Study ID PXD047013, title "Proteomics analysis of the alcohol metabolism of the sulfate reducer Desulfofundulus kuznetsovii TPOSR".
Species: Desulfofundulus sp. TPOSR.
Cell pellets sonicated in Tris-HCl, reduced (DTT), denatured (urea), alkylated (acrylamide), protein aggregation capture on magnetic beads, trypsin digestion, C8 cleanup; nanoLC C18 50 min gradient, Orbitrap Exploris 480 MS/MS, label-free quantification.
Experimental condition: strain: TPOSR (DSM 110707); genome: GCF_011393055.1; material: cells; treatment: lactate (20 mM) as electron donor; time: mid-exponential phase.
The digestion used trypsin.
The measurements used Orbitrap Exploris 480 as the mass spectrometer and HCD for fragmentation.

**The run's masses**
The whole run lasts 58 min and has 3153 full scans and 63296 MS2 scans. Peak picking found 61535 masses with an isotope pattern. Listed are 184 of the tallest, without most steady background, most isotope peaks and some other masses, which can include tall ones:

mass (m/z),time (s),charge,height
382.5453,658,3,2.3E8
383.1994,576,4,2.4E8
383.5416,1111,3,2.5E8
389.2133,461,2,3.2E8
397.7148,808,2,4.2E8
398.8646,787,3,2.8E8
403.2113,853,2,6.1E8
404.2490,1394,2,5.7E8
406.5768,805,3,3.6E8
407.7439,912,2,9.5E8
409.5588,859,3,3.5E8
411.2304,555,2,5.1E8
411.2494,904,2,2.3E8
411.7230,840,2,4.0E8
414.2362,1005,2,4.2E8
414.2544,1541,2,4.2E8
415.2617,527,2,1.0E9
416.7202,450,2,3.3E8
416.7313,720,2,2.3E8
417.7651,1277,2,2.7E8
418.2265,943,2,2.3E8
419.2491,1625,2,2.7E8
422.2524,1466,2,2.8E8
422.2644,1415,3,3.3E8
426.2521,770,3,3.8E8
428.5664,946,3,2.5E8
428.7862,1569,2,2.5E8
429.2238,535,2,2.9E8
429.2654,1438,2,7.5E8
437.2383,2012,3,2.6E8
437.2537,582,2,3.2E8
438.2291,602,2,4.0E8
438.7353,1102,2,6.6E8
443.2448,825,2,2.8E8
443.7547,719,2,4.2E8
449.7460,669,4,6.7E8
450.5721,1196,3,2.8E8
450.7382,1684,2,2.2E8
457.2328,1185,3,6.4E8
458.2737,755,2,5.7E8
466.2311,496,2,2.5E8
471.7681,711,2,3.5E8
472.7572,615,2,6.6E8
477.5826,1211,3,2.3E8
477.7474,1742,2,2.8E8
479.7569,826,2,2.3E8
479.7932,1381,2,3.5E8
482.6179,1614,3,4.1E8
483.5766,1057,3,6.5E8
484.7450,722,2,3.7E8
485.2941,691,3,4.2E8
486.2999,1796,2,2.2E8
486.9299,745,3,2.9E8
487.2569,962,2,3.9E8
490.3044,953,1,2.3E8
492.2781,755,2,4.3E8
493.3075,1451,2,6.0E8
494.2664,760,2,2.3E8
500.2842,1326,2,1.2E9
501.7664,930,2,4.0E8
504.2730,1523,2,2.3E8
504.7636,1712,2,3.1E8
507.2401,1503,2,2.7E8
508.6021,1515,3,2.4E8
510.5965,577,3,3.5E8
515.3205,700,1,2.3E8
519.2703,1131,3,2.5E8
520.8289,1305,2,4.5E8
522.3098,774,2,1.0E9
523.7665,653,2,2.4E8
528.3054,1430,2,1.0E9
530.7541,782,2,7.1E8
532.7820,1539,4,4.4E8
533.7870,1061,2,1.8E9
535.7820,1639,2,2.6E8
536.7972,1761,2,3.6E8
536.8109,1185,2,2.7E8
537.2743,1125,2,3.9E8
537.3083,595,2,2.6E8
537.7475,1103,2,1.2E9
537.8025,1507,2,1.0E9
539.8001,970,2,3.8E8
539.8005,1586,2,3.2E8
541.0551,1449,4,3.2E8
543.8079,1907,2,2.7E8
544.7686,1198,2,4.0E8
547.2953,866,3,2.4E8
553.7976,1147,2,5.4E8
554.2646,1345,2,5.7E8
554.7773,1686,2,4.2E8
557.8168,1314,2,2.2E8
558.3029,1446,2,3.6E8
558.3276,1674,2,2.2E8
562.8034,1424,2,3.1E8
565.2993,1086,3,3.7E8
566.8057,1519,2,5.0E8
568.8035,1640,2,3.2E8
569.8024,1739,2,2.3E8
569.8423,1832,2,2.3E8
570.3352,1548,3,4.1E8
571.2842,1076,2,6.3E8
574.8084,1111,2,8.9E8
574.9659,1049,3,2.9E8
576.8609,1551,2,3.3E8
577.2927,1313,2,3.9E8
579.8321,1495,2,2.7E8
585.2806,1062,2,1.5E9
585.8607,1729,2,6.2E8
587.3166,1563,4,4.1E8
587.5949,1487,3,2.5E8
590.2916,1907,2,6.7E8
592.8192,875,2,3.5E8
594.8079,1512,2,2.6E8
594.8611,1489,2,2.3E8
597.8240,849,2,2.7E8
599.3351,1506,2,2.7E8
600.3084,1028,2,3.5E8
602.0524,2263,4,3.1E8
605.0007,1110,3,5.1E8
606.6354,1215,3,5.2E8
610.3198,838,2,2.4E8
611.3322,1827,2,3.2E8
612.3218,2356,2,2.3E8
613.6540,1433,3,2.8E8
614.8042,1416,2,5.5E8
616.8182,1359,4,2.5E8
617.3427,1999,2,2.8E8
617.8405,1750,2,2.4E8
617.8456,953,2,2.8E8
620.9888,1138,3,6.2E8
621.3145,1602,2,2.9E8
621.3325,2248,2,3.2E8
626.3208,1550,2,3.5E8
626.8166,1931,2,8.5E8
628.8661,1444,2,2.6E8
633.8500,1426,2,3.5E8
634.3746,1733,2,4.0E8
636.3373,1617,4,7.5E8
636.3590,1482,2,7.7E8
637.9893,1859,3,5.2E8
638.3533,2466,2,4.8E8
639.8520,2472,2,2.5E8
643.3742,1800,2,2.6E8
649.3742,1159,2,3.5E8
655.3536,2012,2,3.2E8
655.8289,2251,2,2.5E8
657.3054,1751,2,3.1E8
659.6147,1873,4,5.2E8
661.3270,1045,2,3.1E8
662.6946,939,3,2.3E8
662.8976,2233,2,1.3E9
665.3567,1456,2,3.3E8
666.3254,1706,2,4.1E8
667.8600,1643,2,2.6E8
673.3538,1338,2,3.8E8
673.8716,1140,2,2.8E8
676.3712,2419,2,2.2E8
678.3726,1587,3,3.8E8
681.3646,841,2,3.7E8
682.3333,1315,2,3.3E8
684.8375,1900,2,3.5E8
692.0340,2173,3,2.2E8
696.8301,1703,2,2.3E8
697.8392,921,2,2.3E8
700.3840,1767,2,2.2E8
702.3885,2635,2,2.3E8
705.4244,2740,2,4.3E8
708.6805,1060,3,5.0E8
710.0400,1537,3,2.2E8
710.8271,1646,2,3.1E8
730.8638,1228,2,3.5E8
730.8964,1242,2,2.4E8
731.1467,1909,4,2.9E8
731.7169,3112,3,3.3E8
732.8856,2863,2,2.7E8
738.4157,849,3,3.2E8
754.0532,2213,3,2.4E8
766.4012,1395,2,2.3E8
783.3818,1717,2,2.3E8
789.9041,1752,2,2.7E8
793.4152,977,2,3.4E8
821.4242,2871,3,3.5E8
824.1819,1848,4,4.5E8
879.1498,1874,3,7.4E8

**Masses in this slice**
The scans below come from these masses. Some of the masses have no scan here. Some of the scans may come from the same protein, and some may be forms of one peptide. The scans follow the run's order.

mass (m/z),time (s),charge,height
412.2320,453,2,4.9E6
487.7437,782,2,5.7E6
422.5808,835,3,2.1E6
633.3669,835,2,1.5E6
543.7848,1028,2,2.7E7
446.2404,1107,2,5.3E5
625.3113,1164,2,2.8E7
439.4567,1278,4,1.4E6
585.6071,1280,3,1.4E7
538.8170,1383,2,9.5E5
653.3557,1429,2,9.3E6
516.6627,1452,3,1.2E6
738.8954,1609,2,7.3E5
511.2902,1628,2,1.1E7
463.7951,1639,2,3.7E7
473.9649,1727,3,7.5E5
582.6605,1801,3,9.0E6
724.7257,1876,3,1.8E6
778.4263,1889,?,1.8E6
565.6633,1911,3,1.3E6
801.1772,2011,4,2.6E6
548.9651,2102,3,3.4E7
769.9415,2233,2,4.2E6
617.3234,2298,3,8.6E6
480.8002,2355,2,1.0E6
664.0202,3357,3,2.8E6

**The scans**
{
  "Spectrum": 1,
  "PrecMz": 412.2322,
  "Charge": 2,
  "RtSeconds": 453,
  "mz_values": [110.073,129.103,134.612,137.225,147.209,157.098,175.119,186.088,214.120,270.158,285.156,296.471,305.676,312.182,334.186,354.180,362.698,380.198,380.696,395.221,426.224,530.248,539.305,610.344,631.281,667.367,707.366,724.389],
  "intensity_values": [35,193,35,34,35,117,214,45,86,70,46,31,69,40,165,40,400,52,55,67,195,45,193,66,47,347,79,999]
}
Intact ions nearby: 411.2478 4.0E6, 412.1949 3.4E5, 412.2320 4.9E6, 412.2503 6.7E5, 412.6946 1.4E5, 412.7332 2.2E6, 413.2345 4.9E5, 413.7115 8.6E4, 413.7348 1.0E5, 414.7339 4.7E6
Top candidate: VGGALNHR
Assignment confidence: almost certain, 99%
Peak annotations: 110.073: H immonium; 129.103: a2; 157.098: b2; 175.119: y1; 186.088: internal-GGA; 214.120: b3; 270.158: y4++; 285.156: b4; 305.676: y5++; 312.182: y2; 334.186: y6++; 354.180: y7-NH3++; 362.698: y7++; 426.224: y3; 539.305: y4; 610.344: y5; 667.367: y6; 707.366: y7-NH3; 724.389: y7

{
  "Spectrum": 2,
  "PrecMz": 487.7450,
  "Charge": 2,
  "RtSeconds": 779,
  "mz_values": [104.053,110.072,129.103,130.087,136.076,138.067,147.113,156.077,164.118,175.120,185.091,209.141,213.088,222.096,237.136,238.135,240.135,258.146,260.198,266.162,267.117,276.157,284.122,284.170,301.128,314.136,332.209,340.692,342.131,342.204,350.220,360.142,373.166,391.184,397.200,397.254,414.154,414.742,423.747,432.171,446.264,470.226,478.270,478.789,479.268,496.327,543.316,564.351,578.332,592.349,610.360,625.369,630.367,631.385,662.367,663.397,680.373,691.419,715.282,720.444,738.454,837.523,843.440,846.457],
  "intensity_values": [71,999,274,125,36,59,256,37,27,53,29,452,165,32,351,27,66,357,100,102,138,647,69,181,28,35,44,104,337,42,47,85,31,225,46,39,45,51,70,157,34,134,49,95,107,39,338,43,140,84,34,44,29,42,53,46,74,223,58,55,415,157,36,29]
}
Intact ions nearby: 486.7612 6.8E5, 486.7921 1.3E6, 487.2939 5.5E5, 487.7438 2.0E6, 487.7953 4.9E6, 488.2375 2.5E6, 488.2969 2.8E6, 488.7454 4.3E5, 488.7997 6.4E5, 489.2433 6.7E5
Top candidate: MYHPGEIK
Assignment confidence: almost certain, 99%
Peak annotations: 104.053: M immonium; 110.072: H immonium; 129.103: y1-H2O; 130.087: y1-NH3; 136.076: Y immonium; 147.113: y1; 260.198: y2; 267.117: a2; 340.692: y6++; 432.171: b3; 446.264: y4; 543.316: y5; 662.367: y6-H2O; 680.373: y6; 843.440: y7

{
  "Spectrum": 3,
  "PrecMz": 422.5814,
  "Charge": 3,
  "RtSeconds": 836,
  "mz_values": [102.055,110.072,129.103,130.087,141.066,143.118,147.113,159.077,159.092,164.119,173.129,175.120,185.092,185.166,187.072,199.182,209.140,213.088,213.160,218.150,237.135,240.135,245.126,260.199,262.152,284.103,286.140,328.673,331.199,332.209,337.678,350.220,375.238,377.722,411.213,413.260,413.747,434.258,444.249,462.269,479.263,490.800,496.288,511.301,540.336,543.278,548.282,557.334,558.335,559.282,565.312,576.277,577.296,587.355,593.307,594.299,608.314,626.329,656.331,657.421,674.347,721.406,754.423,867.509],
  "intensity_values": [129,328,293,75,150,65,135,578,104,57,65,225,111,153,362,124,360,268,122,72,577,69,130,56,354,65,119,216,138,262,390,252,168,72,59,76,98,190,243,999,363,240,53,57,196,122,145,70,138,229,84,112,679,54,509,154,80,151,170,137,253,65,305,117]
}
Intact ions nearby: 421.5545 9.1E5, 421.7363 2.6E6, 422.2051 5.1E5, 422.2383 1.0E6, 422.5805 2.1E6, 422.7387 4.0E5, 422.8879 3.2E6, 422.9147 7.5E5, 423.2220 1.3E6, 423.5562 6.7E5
Top candidate: DAVLIKDNHIK
Assignment confidence: almost certain, 99%
Peak annotations: 110.072: H immonium; 129.103: y1-H2O; 130.087: y1-NH3; 147.113: y1; 159.077: a2; 187.072: b2; 260.199: y2; 286.140: b3; 434.258: y7++; 490.800: y8++; 511.301: y4; 540.336: y9++; 608.314: y5-H2O; 626.329: y5; 754.423: y6; 867.509: y7

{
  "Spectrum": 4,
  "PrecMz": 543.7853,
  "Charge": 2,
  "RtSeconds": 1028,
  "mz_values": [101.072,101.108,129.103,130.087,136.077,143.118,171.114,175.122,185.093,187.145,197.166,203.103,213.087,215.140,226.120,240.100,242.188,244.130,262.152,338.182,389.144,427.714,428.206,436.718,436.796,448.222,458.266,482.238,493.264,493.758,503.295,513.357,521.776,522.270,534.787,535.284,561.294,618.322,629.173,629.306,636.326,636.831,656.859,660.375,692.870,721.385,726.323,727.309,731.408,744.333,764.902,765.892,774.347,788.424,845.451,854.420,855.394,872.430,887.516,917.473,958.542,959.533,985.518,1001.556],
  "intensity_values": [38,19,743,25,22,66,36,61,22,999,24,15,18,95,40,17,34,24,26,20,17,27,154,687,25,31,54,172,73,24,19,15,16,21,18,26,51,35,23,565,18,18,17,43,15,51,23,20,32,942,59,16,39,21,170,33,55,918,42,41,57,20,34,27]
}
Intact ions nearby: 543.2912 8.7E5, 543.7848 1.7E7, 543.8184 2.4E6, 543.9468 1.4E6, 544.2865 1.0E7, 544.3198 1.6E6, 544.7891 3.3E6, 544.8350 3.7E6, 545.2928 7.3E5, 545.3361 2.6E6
Top candidate: TIKDFGSYR
Assignment confidence: almost certain, 99%
Peak annotations: 101.108: K immonium; 136.077: Y immonium; 175.122: y1; 187.145: a2; 215.140: b2; 242.188: internal-IK; 244.130: internal-KD; 338.182: y2; 427.714: y7-H2O++; 428.206: y7-NH3++; 436.718: y7++; 448.222: internal-KDFG; 458.266: b4; 482.238: y4; 493.264: y8++; 629.306: y5; 726.323: y6-H2O; 727.309: y6-NH3; 744.333: y6; 854.420: y7-H2O; 872.430: y7; 985.518: y8

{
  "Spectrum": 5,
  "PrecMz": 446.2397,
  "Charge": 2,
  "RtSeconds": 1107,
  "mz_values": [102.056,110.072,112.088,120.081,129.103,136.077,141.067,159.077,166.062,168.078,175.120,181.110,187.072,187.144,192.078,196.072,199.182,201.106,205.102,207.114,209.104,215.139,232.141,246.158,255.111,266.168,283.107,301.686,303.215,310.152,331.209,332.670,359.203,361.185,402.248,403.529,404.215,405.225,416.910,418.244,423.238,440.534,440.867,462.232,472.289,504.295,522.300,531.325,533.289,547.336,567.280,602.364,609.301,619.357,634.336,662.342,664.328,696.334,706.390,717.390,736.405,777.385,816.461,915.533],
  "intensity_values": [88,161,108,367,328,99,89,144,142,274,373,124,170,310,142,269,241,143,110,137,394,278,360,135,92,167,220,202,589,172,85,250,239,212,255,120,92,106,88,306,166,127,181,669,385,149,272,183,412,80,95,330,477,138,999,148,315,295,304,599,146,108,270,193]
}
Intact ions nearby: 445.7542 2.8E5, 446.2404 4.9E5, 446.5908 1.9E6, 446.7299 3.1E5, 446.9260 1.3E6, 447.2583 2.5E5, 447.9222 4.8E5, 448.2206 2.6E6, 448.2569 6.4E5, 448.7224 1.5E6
Top candidate: SGITMAVGR
Assignment confidence: highly likely, 90%
Peak annotations: 112.088: R-NH3 immonium; 175.120: y1; 232.141: y2; 331.209: y3; 402.248: y4; 533.289: y5; 634.336: y6

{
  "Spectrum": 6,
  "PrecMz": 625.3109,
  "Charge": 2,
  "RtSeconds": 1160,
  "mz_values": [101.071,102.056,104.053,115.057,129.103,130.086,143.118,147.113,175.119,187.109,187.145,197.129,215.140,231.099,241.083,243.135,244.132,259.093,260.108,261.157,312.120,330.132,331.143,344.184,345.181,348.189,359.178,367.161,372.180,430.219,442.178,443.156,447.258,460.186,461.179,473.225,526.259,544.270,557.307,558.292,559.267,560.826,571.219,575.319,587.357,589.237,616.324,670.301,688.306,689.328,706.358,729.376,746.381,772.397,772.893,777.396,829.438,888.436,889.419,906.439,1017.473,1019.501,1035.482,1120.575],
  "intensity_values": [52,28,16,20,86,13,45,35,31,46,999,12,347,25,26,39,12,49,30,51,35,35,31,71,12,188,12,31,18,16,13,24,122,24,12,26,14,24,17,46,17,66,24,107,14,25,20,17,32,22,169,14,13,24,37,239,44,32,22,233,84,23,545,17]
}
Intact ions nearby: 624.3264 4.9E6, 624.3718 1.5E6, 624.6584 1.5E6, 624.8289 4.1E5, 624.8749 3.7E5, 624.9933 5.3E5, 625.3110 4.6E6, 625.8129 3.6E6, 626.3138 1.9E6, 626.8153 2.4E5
Top candidate: TLEEAMQVSNK
Assignment confidence: almost certain, 99%
Peak annotations: 101.071: Q immonium; 102.056: E immonium; 104.053: M immonium; 129.103: y1-H2O; 130.086: y1-NH3; 147.113: y1; 187.109: internal-VS; 187.145: a2; 197.129: b2-H2O; 215.140: b2; 231.099: internal-EE-CO; 241.083: internal-EE-H2O; 243.135: internal-LE; 244.132: y2-NH3; 259.093: internal-EE; 260.108: internal-MQ; 261.157: y2; 312.120: internal-EEA-H2O; 330.132: internal-EEA; 331.143: internal-AMQ; 344.184: b3; 348.189: y3; 359.178: internal-MQV; 372.180: internal-LEE; 447.258: y4; 460.186: internal-EAMQ; 473.225: b4; 526.259: b5-H2O; 557.307: y5-H2O; 558.292: y5-NH3; 575.319: y5; 689.328: y6-NH3; 706.358: y6; 777.396: y7; 888.436: y8-H2O; 889.419: y8-NH3; 906.439: y8; 1017.473: y9-H2O; 1035.482: y9

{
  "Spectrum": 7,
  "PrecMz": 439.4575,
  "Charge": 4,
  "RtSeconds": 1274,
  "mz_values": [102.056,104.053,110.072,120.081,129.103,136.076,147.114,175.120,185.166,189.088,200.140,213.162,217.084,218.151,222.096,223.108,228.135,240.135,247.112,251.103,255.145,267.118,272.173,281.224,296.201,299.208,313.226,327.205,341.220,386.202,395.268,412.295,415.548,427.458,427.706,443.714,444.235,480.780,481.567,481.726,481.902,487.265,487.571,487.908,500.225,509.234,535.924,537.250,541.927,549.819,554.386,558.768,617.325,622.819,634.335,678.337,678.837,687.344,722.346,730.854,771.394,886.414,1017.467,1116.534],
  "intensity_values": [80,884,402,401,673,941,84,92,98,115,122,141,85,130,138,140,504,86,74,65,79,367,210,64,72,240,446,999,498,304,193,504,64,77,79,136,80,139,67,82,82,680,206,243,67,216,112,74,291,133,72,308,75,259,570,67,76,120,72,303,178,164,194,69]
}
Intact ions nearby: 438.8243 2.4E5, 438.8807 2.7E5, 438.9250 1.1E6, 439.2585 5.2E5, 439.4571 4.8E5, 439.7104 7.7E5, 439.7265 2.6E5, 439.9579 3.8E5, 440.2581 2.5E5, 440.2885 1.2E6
Top candidate: MYSEKVMDHFTNPR
Assignment confidence: almost certain, 99%
Peak annotations: 102.056: E immonium; 104.053: M immonium; 110.072: H immonium; 120.081: F immonium; 136.076: Y immonium; 175.120: y1; 189.088: internal-SE-CO; 217.084: internal-SE; 223.108: internal-YS-CO; 251.103: internal-YS; 255.145: y2-NH3; 267.118: a2; 272.173: y2; 386.202: y6++; 415.548: y10+++; 443.714: y7++; 487.265: y4; 487.571: y12+++; 487.908: y12+++ isotope; 500.225: y8-H2O++; 509.234: y8++; 541.927: y13+++; 558.768: y9++; 622.819: y10++; 634.335: y5; 678.337: y11-H2O++; 678.837: y11-NH3++; 687.344: y11++; 722.346: y12-NH3++; 730.854: y12++; 771.394: y6; 886.414: y7; 1017.467: y8; 1116.534: y9

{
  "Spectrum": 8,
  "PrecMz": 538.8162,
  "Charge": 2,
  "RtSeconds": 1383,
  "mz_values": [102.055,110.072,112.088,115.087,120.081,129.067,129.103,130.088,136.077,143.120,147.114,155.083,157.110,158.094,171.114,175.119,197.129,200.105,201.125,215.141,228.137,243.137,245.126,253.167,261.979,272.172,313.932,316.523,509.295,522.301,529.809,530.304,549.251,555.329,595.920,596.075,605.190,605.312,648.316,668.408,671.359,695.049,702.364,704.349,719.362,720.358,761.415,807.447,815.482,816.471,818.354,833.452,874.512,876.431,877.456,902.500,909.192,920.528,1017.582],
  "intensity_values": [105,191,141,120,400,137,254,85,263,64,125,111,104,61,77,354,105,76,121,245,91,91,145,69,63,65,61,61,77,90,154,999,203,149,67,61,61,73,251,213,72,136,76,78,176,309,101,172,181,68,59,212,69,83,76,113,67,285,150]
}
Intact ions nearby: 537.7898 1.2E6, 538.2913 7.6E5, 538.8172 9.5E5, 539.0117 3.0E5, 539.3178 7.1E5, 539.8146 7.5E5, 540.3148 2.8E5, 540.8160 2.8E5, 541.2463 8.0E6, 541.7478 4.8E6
Top candidate: RLVGEIFSR
Assignment confidence: almost certain, 99%
Peak annotations: 102.055: E immonium; 112.088: R-NH3 immonium; 120.081: F immonium; 157.110: y1-H2O; 158.094: y1-NH3; 175.119: y1; 245.126: y2-NH3; 253.167: b2-NH3; 522.301: y4; 529.809: p-H2O++; 530.304: p-NH3++; 555.329: b5; 668.408: b6; 807.447: y7; 815.482: b7; 874.512: a8; 902.500: b8; 920.528: y8

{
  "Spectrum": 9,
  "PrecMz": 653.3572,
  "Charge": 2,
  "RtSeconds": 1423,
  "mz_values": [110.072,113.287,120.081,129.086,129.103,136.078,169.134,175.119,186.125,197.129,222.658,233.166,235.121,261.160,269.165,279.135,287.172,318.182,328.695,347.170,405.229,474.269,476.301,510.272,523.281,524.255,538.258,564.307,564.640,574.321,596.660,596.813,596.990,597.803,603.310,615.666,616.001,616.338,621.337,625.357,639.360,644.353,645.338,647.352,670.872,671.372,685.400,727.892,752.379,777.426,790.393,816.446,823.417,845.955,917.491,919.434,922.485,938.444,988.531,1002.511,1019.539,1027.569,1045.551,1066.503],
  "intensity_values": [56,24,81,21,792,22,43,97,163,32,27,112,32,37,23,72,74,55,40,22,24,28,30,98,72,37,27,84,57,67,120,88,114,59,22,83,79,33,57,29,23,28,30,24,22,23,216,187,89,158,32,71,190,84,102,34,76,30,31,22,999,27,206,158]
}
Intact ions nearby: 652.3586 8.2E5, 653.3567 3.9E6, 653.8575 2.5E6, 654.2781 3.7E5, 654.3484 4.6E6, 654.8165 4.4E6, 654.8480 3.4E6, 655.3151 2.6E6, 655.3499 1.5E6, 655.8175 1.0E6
Top candidate: TGKPVAMFGIER
Assignment confidence: almost certain, 99%
Peak annotations: 120.081: F immonium; 175.119: y1; 269.165: b3-H2O; 287.172: b3; 318.182: internal-FGI; 474.269: y4; 510.272: y9++; 574.321: y10++; 621.337: y5; 644.353: p-H2O++; 752.379: y6; 823.417: y7; 922.485: y8; 1002.511: y9-NH3; 1019.539: y9

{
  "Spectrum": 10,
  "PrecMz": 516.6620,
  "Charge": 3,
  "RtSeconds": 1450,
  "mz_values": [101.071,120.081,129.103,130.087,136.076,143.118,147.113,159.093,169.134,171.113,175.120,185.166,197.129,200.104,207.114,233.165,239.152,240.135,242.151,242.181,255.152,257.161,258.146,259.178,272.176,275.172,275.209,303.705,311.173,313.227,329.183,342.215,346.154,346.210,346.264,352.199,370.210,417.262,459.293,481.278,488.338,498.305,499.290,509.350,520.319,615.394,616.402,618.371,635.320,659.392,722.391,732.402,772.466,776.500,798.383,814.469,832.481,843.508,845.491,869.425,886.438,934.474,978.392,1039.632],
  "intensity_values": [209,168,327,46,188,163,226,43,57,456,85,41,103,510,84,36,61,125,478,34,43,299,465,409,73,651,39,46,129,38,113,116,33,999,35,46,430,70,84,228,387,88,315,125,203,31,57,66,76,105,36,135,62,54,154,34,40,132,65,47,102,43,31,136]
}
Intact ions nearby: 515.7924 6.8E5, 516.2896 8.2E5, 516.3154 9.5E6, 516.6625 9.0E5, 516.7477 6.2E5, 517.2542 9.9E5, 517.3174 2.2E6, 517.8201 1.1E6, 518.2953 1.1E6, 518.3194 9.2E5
Top candidate: KALPVPVAINELKR
Assignment confidence: highly likely, 90%
Peak annotations: 175.120: y1; 197.129: b4-NH3++; 303.705: b6++; 313.227: b3; 509.350: b5; 520.319: y9++; 618.371: y11++; 659.392: y5; 772.466: y6; 776.500: b8; 843.508: y7; 1039.632: y9

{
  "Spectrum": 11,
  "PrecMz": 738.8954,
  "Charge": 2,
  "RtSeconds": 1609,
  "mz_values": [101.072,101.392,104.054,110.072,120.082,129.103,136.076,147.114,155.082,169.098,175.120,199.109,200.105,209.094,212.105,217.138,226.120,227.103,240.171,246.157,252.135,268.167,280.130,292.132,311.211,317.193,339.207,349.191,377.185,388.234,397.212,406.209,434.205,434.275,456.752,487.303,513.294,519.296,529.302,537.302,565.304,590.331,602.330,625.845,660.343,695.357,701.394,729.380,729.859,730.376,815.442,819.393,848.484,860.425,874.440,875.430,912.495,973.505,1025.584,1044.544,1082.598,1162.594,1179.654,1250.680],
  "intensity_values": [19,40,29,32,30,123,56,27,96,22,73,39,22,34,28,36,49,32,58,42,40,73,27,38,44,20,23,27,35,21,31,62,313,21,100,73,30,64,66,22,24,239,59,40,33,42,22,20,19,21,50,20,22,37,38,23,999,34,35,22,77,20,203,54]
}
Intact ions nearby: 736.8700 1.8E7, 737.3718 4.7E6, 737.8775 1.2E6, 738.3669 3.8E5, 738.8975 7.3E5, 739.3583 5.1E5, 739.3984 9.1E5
Top candidate: EPAPGLPNVDVAAAR
Assignment confidence: almost certain, 99%
Peak annotations: 155.082: internal-PG; 169.098: internal-PA; 175.120: y1; 199.109: a2; 209.094: b2-H2O; 212.105: internal-PN; 226.120: internal-APG; 227.103: b2; 246.157: y2; 268.167: internal-PGL; 280.130: b3-H2O; 317.193: y3; 339.207: internal-APGL; 377.185: b4-H2O; 388.234: y4; 434.205: b5-H2O; 456.752: y9++; 487.303: y5; 513.294: y10++; 565.304: b6; 590.331: y12++; 602.330: y6; 625.845: y13++; 701.394: y7; 730.376: p-NH3++; 815.442: y8; 912.495: y9; 1025.584: y10; 1082.598: y11; 1179.654: y12; 1250.680: y13
Another precursor seems to contribute: LGDM[Oxidation]ALEAMPGVEK [z=2] - 147.114: y1; 529.302: y5; 660.343: y6; 860.425: y8; 973.505: y9; 1044.544: y10

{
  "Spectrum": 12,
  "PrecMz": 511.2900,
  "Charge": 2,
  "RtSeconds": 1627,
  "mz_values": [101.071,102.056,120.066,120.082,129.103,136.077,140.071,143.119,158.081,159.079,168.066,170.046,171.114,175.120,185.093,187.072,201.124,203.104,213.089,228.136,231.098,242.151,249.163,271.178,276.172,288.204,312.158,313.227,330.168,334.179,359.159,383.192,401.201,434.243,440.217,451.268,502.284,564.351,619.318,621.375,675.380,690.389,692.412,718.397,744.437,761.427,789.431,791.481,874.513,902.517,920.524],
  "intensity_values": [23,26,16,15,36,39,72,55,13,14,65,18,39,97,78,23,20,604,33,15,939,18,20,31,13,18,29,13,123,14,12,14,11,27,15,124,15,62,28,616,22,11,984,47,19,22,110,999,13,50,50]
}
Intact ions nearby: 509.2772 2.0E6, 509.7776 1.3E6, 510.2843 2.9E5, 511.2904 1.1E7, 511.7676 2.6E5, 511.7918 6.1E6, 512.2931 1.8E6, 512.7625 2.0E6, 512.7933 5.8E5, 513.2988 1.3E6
Top candidate: TEVAGIYLR
Assignment confidence: almost certain, 99%
Peak annotations: 102.056: E immonium; 136.077: Y immonium; 143.119: internal-VA-CO; 171.114: internal-VA; 175.120: y1; 203.104: a2; 213.089: b2-H2O; 228.136: internal-VAG; 231.098: b2; 242.151: internal-AGI; 271.178: y2-NH3; 288.204: y2; 312.158: b3-H2O; 330.168: b3; 334.179: internal-GIY; 383.192: b4-H2O; 401.201: b4; 434.243: y3-NH3; 440.217: b5-H2O; 451.268: y3; 502.284: p-H2O++; 564.351: y4; 621.375: y5; 675.380: y6-NH3; 692.412: y6; 791.481: y7; 902.517: y8-H2O; 920.524: y8

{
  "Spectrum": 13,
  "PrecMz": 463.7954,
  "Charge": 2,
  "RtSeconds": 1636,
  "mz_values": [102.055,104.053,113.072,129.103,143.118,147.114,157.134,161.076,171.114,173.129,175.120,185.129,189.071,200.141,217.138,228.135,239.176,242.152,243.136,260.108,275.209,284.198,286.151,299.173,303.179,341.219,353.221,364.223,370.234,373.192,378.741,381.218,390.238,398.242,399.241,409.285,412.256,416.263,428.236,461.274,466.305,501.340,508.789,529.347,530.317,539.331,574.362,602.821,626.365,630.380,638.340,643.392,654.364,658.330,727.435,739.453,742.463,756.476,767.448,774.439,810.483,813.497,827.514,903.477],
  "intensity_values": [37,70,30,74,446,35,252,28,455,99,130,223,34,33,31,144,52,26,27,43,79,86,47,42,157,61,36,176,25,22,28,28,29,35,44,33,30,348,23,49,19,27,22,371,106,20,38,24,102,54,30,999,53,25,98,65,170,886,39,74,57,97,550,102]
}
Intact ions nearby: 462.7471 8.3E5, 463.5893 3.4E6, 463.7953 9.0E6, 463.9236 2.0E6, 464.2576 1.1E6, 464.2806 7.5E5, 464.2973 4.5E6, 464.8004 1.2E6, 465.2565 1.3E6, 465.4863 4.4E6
Top candidate: VALNLLQR
Assignment confidence: almost certain, 99%
Peak annotations: 143.118: a2; 157.134: internal-AL-CO; 171.114: b2; 175.120: y1; 185.129: internal-AL; 200.141: internal-LN-CO; 228.135: internal-LN; 242.152: internal-LQ; 284.198: b3; 286.151: y2-NH3; 299.173: internal-ALN; 303.179: y2; 341.219: internal-LNL; 378.741: y6++; 381.218: b4-NH3; 398.242: b4; 399.241: y3-NH3; 412.256: internal-ALNL; 416.263: y3; 529.347: y4; 626.365: y5-NH3; 643.392: y5; 739.453: y6-NH3; 756.476: y6; 810.483: y7-NH3; 827.514: y7

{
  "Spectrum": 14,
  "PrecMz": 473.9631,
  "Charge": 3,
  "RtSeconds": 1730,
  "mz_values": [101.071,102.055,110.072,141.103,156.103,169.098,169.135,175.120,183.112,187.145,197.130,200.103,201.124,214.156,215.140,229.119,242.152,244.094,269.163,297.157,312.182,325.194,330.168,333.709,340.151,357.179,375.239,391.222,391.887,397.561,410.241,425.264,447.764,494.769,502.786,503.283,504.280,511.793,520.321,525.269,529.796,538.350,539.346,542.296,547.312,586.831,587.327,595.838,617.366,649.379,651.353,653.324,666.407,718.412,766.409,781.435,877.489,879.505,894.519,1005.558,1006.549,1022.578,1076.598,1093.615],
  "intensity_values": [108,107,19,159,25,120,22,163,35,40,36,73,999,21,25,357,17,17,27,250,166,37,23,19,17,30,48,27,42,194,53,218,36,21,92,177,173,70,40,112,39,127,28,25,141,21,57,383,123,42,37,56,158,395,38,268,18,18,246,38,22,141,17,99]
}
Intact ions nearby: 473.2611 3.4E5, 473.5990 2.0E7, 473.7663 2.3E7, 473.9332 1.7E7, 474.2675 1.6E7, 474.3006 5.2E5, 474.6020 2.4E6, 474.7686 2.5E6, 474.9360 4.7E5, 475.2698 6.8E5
Top candidate: ALPVPVAINELKR
Assignment confidence: about even, 60%
Peak annotations: 102.055: E immonium; 175.120: y1; 520.321: y9++; 666.407: y12-NH3++
Another precursor seems to contribute: VEPAQLDQLLHR [z=3] - 229.119: b2; 425.264: y3; 525.269: b5; 538.350: y4; 781.435: y6; 894.519: y7; 1022.578: y8; 1093.615: y9

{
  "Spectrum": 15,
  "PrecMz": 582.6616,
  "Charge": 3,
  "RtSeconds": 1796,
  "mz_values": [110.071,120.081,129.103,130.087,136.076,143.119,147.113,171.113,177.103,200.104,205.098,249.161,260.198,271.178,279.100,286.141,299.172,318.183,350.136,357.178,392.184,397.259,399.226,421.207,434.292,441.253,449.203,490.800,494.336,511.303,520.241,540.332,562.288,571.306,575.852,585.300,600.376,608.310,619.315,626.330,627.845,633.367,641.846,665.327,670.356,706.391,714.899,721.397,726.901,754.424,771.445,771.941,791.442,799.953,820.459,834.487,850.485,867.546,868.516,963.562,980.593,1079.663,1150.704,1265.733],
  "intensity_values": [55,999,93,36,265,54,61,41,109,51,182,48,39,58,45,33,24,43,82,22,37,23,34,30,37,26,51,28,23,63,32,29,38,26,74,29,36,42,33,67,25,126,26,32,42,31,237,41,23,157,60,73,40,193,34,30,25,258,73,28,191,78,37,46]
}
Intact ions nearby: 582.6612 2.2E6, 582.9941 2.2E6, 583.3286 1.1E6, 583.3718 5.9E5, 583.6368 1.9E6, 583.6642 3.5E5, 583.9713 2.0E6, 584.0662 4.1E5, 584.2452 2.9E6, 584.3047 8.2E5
Compared with scan 3, this peptide measures about 480.24 Da heavier. The peaks in common include scan 3's y1, y2, y4, y5, y6, y8++ and y9++.
Top candidate: FGLYDAVLIKDNHIK
Assignment confidence: almost certain, 99%
Peak annotations: 110.071: H immonium; 120.081: F immonium; 129.103: y1-H2O; 130.087: y1-NH3; 136.076: Y immonium; 143.119: internal-GL-CO; 147.113: y1; 171.113: internal-GL; 177.103: a2; 205.098: b2; 260.198: y2; 279.100: internal-YD; 286.141: internal-DAV; 318.183: b3; 350.136: internal-YDA; 392.184: internal-LYD; 397.259: y3; 399.226: internal-DAVL; 449.203: internal-GLYD; 490.800: y8++; 511.303: y4; 540.332: y9++; 575.852: y10++; 626.330: y5; 633.367: y11++; 706.391: y12-NH3++; 714.899: y12++; 754.424: y6; 771.445: y13++; 771.941: y13++ isotope; 791.442: y14-NH3++; 799.953: y14++; 850.485: y7-NH3; 963.562: y8-NH3; 980.593: y8; 1079.663: y9; 1150.704: y10; 1265.733: y11

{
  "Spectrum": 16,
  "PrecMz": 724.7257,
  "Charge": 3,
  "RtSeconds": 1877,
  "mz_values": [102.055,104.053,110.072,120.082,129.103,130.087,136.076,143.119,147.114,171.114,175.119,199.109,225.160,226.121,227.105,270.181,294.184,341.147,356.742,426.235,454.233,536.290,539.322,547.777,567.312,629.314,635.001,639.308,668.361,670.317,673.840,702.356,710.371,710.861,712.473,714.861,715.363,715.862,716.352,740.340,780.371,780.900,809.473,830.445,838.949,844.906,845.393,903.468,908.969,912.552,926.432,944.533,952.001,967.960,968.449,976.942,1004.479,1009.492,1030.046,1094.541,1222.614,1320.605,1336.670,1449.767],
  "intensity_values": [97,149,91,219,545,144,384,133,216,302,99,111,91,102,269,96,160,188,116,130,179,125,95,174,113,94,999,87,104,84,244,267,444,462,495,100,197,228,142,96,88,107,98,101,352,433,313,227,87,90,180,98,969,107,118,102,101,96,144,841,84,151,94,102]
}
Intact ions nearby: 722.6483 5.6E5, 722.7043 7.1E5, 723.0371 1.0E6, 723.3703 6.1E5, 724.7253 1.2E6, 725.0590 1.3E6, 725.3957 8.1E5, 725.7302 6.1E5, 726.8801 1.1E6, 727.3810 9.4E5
Top candidate: IGVPENILNKP[Oxidation]GALTTDEFK
Assignment confidence: more likely than not, 70%
Peak annotations: 102.055: E immonium; 120.082: F immonium; 129.103: y1-H2O; 130.087: y1-NH3; 143.119: a2; 147.114: y1; 171.114: b2; 270.181: b3; 294.184: y2; 341.147: internal-PEN; 454.233: y8-NH3++; 547.777: y10++; 635.001: y17+++; 639.308: y5; 740.340: y6; 830.445: y15-NH3++; 838.949: y15++; 903.468: y16++; 952.001: y17++; 1030.046: y19++; 1094.541: y10; 1222.614: y11; 1336.670: y12; 1449.767: y13

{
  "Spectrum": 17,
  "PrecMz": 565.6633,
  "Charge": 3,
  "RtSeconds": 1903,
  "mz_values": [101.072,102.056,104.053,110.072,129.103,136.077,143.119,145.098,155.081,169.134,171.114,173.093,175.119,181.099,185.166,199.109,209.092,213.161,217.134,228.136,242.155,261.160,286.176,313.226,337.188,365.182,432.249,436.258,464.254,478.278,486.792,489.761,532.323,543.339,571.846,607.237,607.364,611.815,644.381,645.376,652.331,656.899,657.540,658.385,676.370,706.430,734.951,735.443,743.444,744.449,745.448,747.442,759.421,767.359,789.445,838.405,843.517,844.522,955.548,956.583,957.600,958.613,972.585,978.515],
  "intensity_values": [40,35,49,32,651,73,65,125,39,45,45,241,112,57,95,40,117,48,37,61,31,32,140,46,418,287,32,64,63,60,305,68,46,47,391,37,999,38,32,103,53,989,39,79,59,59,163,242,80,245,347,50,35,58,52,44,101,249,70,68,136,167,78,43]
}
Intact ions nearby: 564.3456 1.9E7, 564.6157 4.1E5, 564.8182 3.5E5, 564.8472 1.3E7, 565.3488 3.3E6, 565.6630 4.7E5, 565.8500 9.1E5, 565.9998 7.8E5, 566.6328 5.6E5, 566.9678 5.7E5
Top candidate: EPGVVAGLPVAGAVFRR
Assignment confidence: almost certain, 99%
Peak annotations: 102.056: a1; 143.119: internal-VA-CO; 155.081: internal-PG; 171.114: internal-VA; 175.119: y1; 199.109: a2; 209.092: b2-H2O; 228.136: internal-VAG; 365.182: b4-H2O; 464.254: b5-H2O; 478.278: y9-NH3++; 486.792: y9++; 543.339: y10++; 571.846: y11++; 607.364: y12++; 656.899: y13++; 706.430: y14++; 734.951: y15++; 759.421: y7-NH3; 955.548: y9-NH3; 972.585: y9

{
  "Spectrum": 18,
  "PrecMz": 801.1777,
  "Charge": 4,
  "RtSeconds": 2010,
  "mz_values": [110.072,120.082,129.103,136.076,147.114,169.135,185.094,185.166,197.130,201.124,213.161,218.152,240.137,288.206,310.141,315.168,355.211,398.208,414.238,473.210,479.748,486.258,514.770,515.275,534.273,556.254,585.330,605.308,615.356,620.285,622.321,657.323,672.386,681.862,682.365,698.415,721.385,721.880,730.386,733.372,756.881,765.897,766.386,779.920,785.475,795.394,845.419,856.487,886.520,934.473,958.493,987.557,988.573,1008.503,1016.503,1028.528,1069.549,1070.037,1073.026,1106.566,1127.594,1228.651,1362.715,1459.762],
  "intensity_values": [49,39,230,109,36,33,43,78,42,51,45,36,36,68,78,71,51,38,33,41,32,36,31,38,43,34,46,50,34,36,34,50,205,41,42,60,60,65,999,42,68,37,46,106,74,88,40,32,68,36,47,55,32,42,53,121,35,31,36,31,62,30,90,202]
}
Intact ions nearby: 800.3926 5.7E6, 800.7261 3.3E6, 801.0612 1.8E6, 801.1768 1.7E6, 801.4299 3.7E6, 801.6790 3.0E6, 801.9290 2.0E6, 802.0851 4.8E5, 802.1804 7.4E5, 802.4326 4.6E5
Top candidate: VLKEDIGTGDVTTNSIVPPDYTTIGFIHAK
Assignment confidence: almost certain, 99%
Peak annotations: 110.072: H immonium; 120.082: F immonium; 129.103: y1-H2O; 136.076: Y immonium; 147.114: y1; 169.135: internal-VP-CO; 185.166: a2; 197.130: internal-VP; 201.124: y2-NH3; 213.161: b2; 218.152: y2; 310.141: internal-PPD; 315.168: internal-NSI; 355.211: y3; 414.238: internal-NSIV; 486.258: internal-LKED; 514.770: b10++; 515.275: b10++ isotope; 585.330: b5; 615.356: y5; 672.386: y6; 681.862: y12++; 682.365: y12++ isotope; 698.415: b6; 721.385: y13-H2O++; 721.880: y13-NH3++; 730.386: y13++; 756.881: b15-H2O++; 765.897: b15++; 779.920: y14++; 785.475: y7; 856.487: b8; 886.520: y8; 987.557: y9; 1028.528: b10; 1127.594: b11; 1228.651: b12; 1362.715: y12; 1459.762: y13

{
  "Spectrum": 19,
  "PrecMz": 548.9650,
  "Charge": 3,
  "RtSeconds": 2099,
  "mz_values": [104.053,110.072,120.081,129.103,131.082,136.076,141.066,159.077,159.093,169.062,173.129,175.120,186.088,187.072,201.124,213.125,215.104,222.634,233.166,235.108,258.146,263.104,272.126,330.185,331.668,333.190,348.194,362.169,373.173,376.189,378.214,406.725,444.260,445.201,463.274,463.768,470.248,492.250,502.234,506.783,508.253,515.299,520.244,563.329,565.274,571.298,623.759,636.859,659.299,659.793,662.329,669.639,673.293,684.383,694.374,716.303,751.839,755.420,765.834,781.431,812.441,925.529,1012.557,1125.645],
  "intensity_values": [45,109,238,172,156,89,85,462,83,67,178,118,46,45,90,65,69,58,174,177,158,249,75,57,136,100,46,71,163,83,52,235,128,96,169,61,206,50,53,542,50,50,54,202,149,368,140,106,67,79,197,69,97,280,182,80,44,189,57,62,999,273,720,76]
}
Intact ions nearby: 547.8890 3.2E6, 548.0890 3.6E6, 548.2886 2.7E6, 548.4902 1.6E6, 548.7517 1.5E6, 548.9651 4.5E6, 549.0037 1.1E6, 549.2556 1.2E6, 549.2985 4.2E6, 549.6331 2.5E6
Top candidate: TGVDFISLGALTHSAR
Assignment confidence: almost certain, 99%
Peak annotations: 110.072: H immonium; 120.081: F immonium; 131.082: a2; 141.066: b2-H2O; 159.077: b2; 173.129: internal-IS-CO; 175.120: y1; 201.124: internal-IS; 215.104: internal-VD; 235.108: internal-DF-CO; 258.146: b3; 263.104: internal-DF; 272.126: internal-GVD; 330.185: internal-FIS-H2O; 333.190: y3; 348.194: internal-FIS; 373.173: b4; 376.189: internal-DFI; 378.214: y7++; 406.725: y8++; 470.248: y4; 492.250: a5; 502.234: b5-H2O; 506.783: y10++; 520.244: b5; 563.329: y11++; 571.298: y5; 636.859: y12++; 684.383: y6; 694.374: y13++; 755.420: y7; 812.441: y8; 925.529: y9; 1012.557: y10; 1125.645: y11

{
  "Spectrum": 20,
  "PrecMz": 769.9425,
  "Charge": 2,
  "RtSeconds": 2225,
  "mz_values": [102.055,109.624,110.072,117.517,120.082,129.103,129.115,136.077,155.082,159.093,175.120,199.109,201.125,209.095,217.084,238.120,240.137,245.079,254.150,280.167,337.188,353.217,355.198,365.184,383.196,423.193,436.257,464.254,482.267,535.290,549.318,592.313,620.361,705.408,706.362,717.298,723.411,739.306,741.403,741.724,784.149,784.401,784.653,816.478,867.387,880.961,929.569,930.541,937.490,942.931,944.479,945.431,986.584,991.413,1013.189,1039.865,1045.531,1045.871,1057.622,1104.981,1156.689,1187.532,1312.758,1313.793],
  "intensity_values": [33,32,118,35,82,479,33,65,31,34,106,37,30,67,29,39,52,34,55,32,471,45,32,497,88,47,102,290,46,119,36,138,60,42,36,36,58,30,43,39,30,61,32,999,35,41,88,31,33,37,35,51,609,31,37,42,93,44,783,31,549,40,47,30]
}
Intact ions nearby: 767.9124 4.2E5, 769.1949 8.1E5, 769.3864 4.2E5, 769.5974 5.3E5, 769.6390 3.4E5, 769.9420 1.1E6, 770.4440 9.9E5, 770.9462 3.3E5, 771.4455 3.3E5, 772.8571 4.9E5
Top candidate: EPGVVAGLPVAGAVFR
Assignment confidence: almost certain, 99%
Peak annotations: 102.055: a1; 120.082: F immonium; 129.115: R immonium; 155.082: internal-PG; 175.120: y1; 199.109: a2; 209.095: b2-H2O; 254.150: internal-PGV; 355.198: a4; 365.184: b4-H2O; 383.196: b4; 464.254: b5-H2O; 482.267: b5; 535.290: b6-H2O; 549.318: y5; 592.313: b7-H2O; 620.361: y6; 723.411: b8; 816.478: y8; 929.569: y9; 986.584: y10; 1057.622: y11; 1156.689: y12

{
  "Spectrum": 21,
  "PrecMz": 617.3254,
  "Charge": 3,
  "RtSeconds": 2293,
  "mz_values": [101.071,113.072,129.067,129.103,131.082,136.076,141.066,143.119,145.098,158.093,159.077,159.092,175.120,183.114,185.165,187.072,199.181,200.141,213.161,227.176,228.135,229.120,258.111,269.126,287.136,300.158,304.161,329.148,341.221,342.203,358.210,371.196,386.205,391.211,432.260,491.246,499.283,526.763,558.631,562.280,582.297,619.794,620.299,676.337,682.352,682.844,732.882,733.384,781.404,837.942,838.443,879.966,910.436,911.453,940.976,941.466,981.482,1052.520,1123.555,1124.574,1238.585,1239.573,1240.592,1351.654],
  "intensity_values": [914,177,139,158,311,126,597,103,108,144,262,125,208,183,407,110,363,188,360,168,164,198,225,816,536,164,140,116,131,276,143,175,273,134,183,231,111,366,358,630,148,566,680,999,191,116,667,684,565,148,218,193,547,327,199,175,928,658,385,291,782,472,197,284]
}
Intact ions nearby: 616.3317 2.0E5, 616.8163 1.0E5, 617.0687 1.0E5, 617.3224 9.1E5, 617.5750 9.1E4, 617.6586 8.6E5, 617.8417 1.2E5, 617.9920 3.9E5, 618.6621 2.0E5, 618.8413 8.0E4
Top candidate: unknown

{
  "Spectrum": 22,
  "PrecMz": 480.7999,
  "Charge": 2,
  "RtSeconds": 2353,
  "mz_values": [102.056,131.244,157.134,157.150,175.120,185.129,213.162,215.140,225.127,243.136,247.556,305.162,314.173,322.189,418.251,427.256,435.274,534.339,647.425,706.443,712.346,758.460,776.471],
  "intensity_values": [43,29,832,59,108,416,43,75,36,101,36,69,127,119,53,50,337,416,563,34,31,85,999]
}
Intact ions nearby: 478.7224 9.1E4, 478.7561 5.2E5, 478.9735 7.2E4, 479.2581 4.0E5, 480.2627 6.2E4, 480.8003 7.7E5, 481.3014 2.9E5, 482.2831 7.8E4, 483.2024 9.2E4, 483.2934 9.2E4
Top candidate: ALELVLFR
Assignment confidence: almost certain, 99%
Peak annotations: 102.056: E immonium; 157.134: a2; 175.120: y1; 185.129: b2; 213.162: internal-LV; 215.140: internal-LE-CO; 225.127: internal-LE-H2O; 243.136: internal-LE; 305.162: y2-NH3; 314.173: b3; 322.189: y2; 418.251: y3-NH3; 427.256: b4; 435.274: y3; 534.339: y4; 647.425: y5; 758.460: y6-H2O; 776.471: y6

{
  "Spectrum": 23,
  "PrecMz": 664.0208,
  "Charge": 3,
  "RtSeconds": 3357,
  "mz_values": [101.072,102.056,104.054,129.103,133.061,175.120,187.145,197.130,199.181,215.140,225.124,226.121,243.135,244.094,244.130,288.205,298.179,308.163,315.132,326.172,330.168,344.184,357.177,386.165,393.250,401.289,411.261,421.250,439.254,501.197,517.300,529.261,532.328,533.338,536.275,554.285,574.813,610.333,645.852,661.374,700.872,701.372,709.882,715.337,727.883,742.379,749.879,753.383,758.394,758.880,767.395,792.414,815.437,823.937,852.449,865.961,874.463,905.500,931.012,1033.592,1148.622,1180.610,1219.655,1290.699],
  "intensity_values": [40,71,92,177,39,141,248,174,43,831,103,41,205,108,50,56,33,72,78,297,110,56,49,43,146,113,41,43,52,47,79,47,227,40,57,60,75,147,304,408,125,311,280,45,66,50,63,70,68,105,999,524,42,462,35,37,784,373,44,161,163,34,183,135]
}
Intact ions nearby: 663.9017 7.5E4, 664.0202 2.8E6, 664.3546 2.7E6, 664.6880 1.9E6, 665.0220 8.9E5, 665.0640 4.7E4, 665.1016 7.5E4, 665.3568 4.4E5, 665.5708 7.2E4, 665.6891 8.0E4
Top candidate: no confident match

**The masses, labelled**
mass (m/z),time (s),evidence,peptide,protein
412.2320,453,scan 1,VGGALNHR,Probable nicotinate-nucleotide pyrophosphorylase [carboxylating] (A0A1M6E041)
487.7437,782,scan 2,MYHPGEIK,Uncharacterized protein (A0A1M6EYT6)
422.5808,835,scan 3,DAVLIKDNHIK,Probable nicotinate-nucleotide pyrophosphorylase [carboxylating] (A0A1M6E041)
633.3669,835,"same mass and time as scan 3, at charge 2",DAVLIKDNHIK,Probable nicotinate-nucleotide pyrophosphorylase [carboxylating] (A0A1M6E041)
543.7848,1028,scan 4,TIKDFGSYR,Uncharacterized protein (A0A1M6EYT6)
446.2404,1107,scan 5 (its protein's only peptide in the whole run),SGITMAVGR,uppP (rests on one peptide)
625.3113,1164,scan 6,TLEEAMQVSNK,Nitrogen fixation protein NifU (A0A1M6IDA3)
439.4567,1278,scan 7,MYSEKVMDHFTNPR,Nitrogen fixation protein NifU (A0A1M6IDA3)
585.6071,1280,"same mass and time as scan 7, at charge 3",MYSEKVMDHFTNPR,Nitrogen fixation protein NifU (A0A1M6IDA3)
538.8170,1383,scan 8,RLVGEIFSR,"dTDP-glucose 4,6-dehydratase (A0A1M6EVK8)"
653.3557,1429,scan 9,TGKPVAMFGIER,(2R)-sulfolactate sulfo-lyase subunit beta (A0A1M6CVZ7)
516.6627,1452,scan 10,KALPVPVAINELKR,HDIG domain-containing protein (A0A1M6A5H9)
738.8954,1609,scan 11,EPAPGLPNVDVAAAR,"Respiratory nitrate reductase, gamma subunit (A0A1M6DAA5)"
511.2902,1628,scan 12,TEVAGIYLR,"Respiratory nitrate reductase, gamma subunit (A0A1M6DAA5)"
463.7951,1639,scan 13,VALNLLQR,Probable nicotinate-nucleotide pyrophosphorylase [carboxylating] (A0A1M6E041)
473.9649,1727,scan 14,ALPVPVAINELKR (uncertain),"HDIG domain-containing protein (A0A1M6A5H9), if the peptide is right"
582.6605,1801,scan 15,FGLYDAVLIKDNHIK,Probable nicotinate-nucleotide pyrophosphorylase [carboxylating] (A0A1M6E041)
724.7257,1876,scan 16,IGVPENILNKP[Oxidation]GALTTDEFK (uncertain),"HDIG domain-containing protein (A0A1M6A5H9), if the peptide is right"
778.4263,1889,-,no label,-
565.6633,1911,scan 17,EPGVVAGLPVAGAVFRR,Probable nicotinate-nucleotide pyrophosphorylase [carboxylating] (A0A1M6E041)
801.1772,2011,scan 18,VLKEDIGTGDVTTNSIVPPDYTTIGFIHAK,Probable nicotinate-nucleotide pyrophosphorylase [carboxylating] (A0A1M6E041)
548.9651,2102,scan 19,TGVDFISLGALTHSAR,Probable nicotinate-nucleotide pyrophosphorylase [carboxylating] (A0A1M6E041)
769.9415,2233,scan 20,EPGVVAGLPVAGAVFR,Probable nicotinate-nucleotide pyrophosphorylase [carboxylating] (A0A1M6E041)
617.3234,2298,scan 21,no label,-
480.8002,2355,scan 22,ALELVLFR,"dTDP-glucose 4,6-dehydratase (A0A1M6EVK8)"
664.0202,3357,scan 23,no label,-

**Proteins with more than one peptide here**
- Scans 1, 3, 13, 15, 17, 18, 19 and 20: 8 peptides of Probable nicotinate-nucleotide pyrophosphorylase [carboxylating] (SAMN02745219_01076, A0A1M6E041, Desulfofundulus thermosubterraneus). These scans cover residues 13-59, 98-105, 147-169 and 252-267 of its 281 residues.
- Scans 2 and 4: 2 peptides of Uncharacterized protein (SAMN02745219_01333, A0A1M6EYT6, Desulfofundulus thermosubterraneus). These scans cover residues 1-8 and 78-86 of its 99 residues.
- Scans 6 and 7: 2 peptides of Nitrogen fixation protein NifU (SAMN02745219_02286, A0A1M6IDA3, Desulfofundulus thermosubterraneus). These scans cover residues 1-14 and 76-86 of its 125 residues.
- Scans 8 and 22: 2 peptides of dTDP-glucose 4,6-dehydratase (SAMN02745219_01296, A0A1M6EVK8, Desulfofundulus thermosubterraneus). These scans cover residues 64-72 and 238-245 of its 351 residues.
- Scans 11 and 12: 2 peptides of Respiratory nitrate reductase, gamma subunit (SAMN02745219_00878, A0A1M6DAA5, Desulfofundulus thermosubterraneus). These scans cover residues 47-55 and 239-253 of its 268 residues.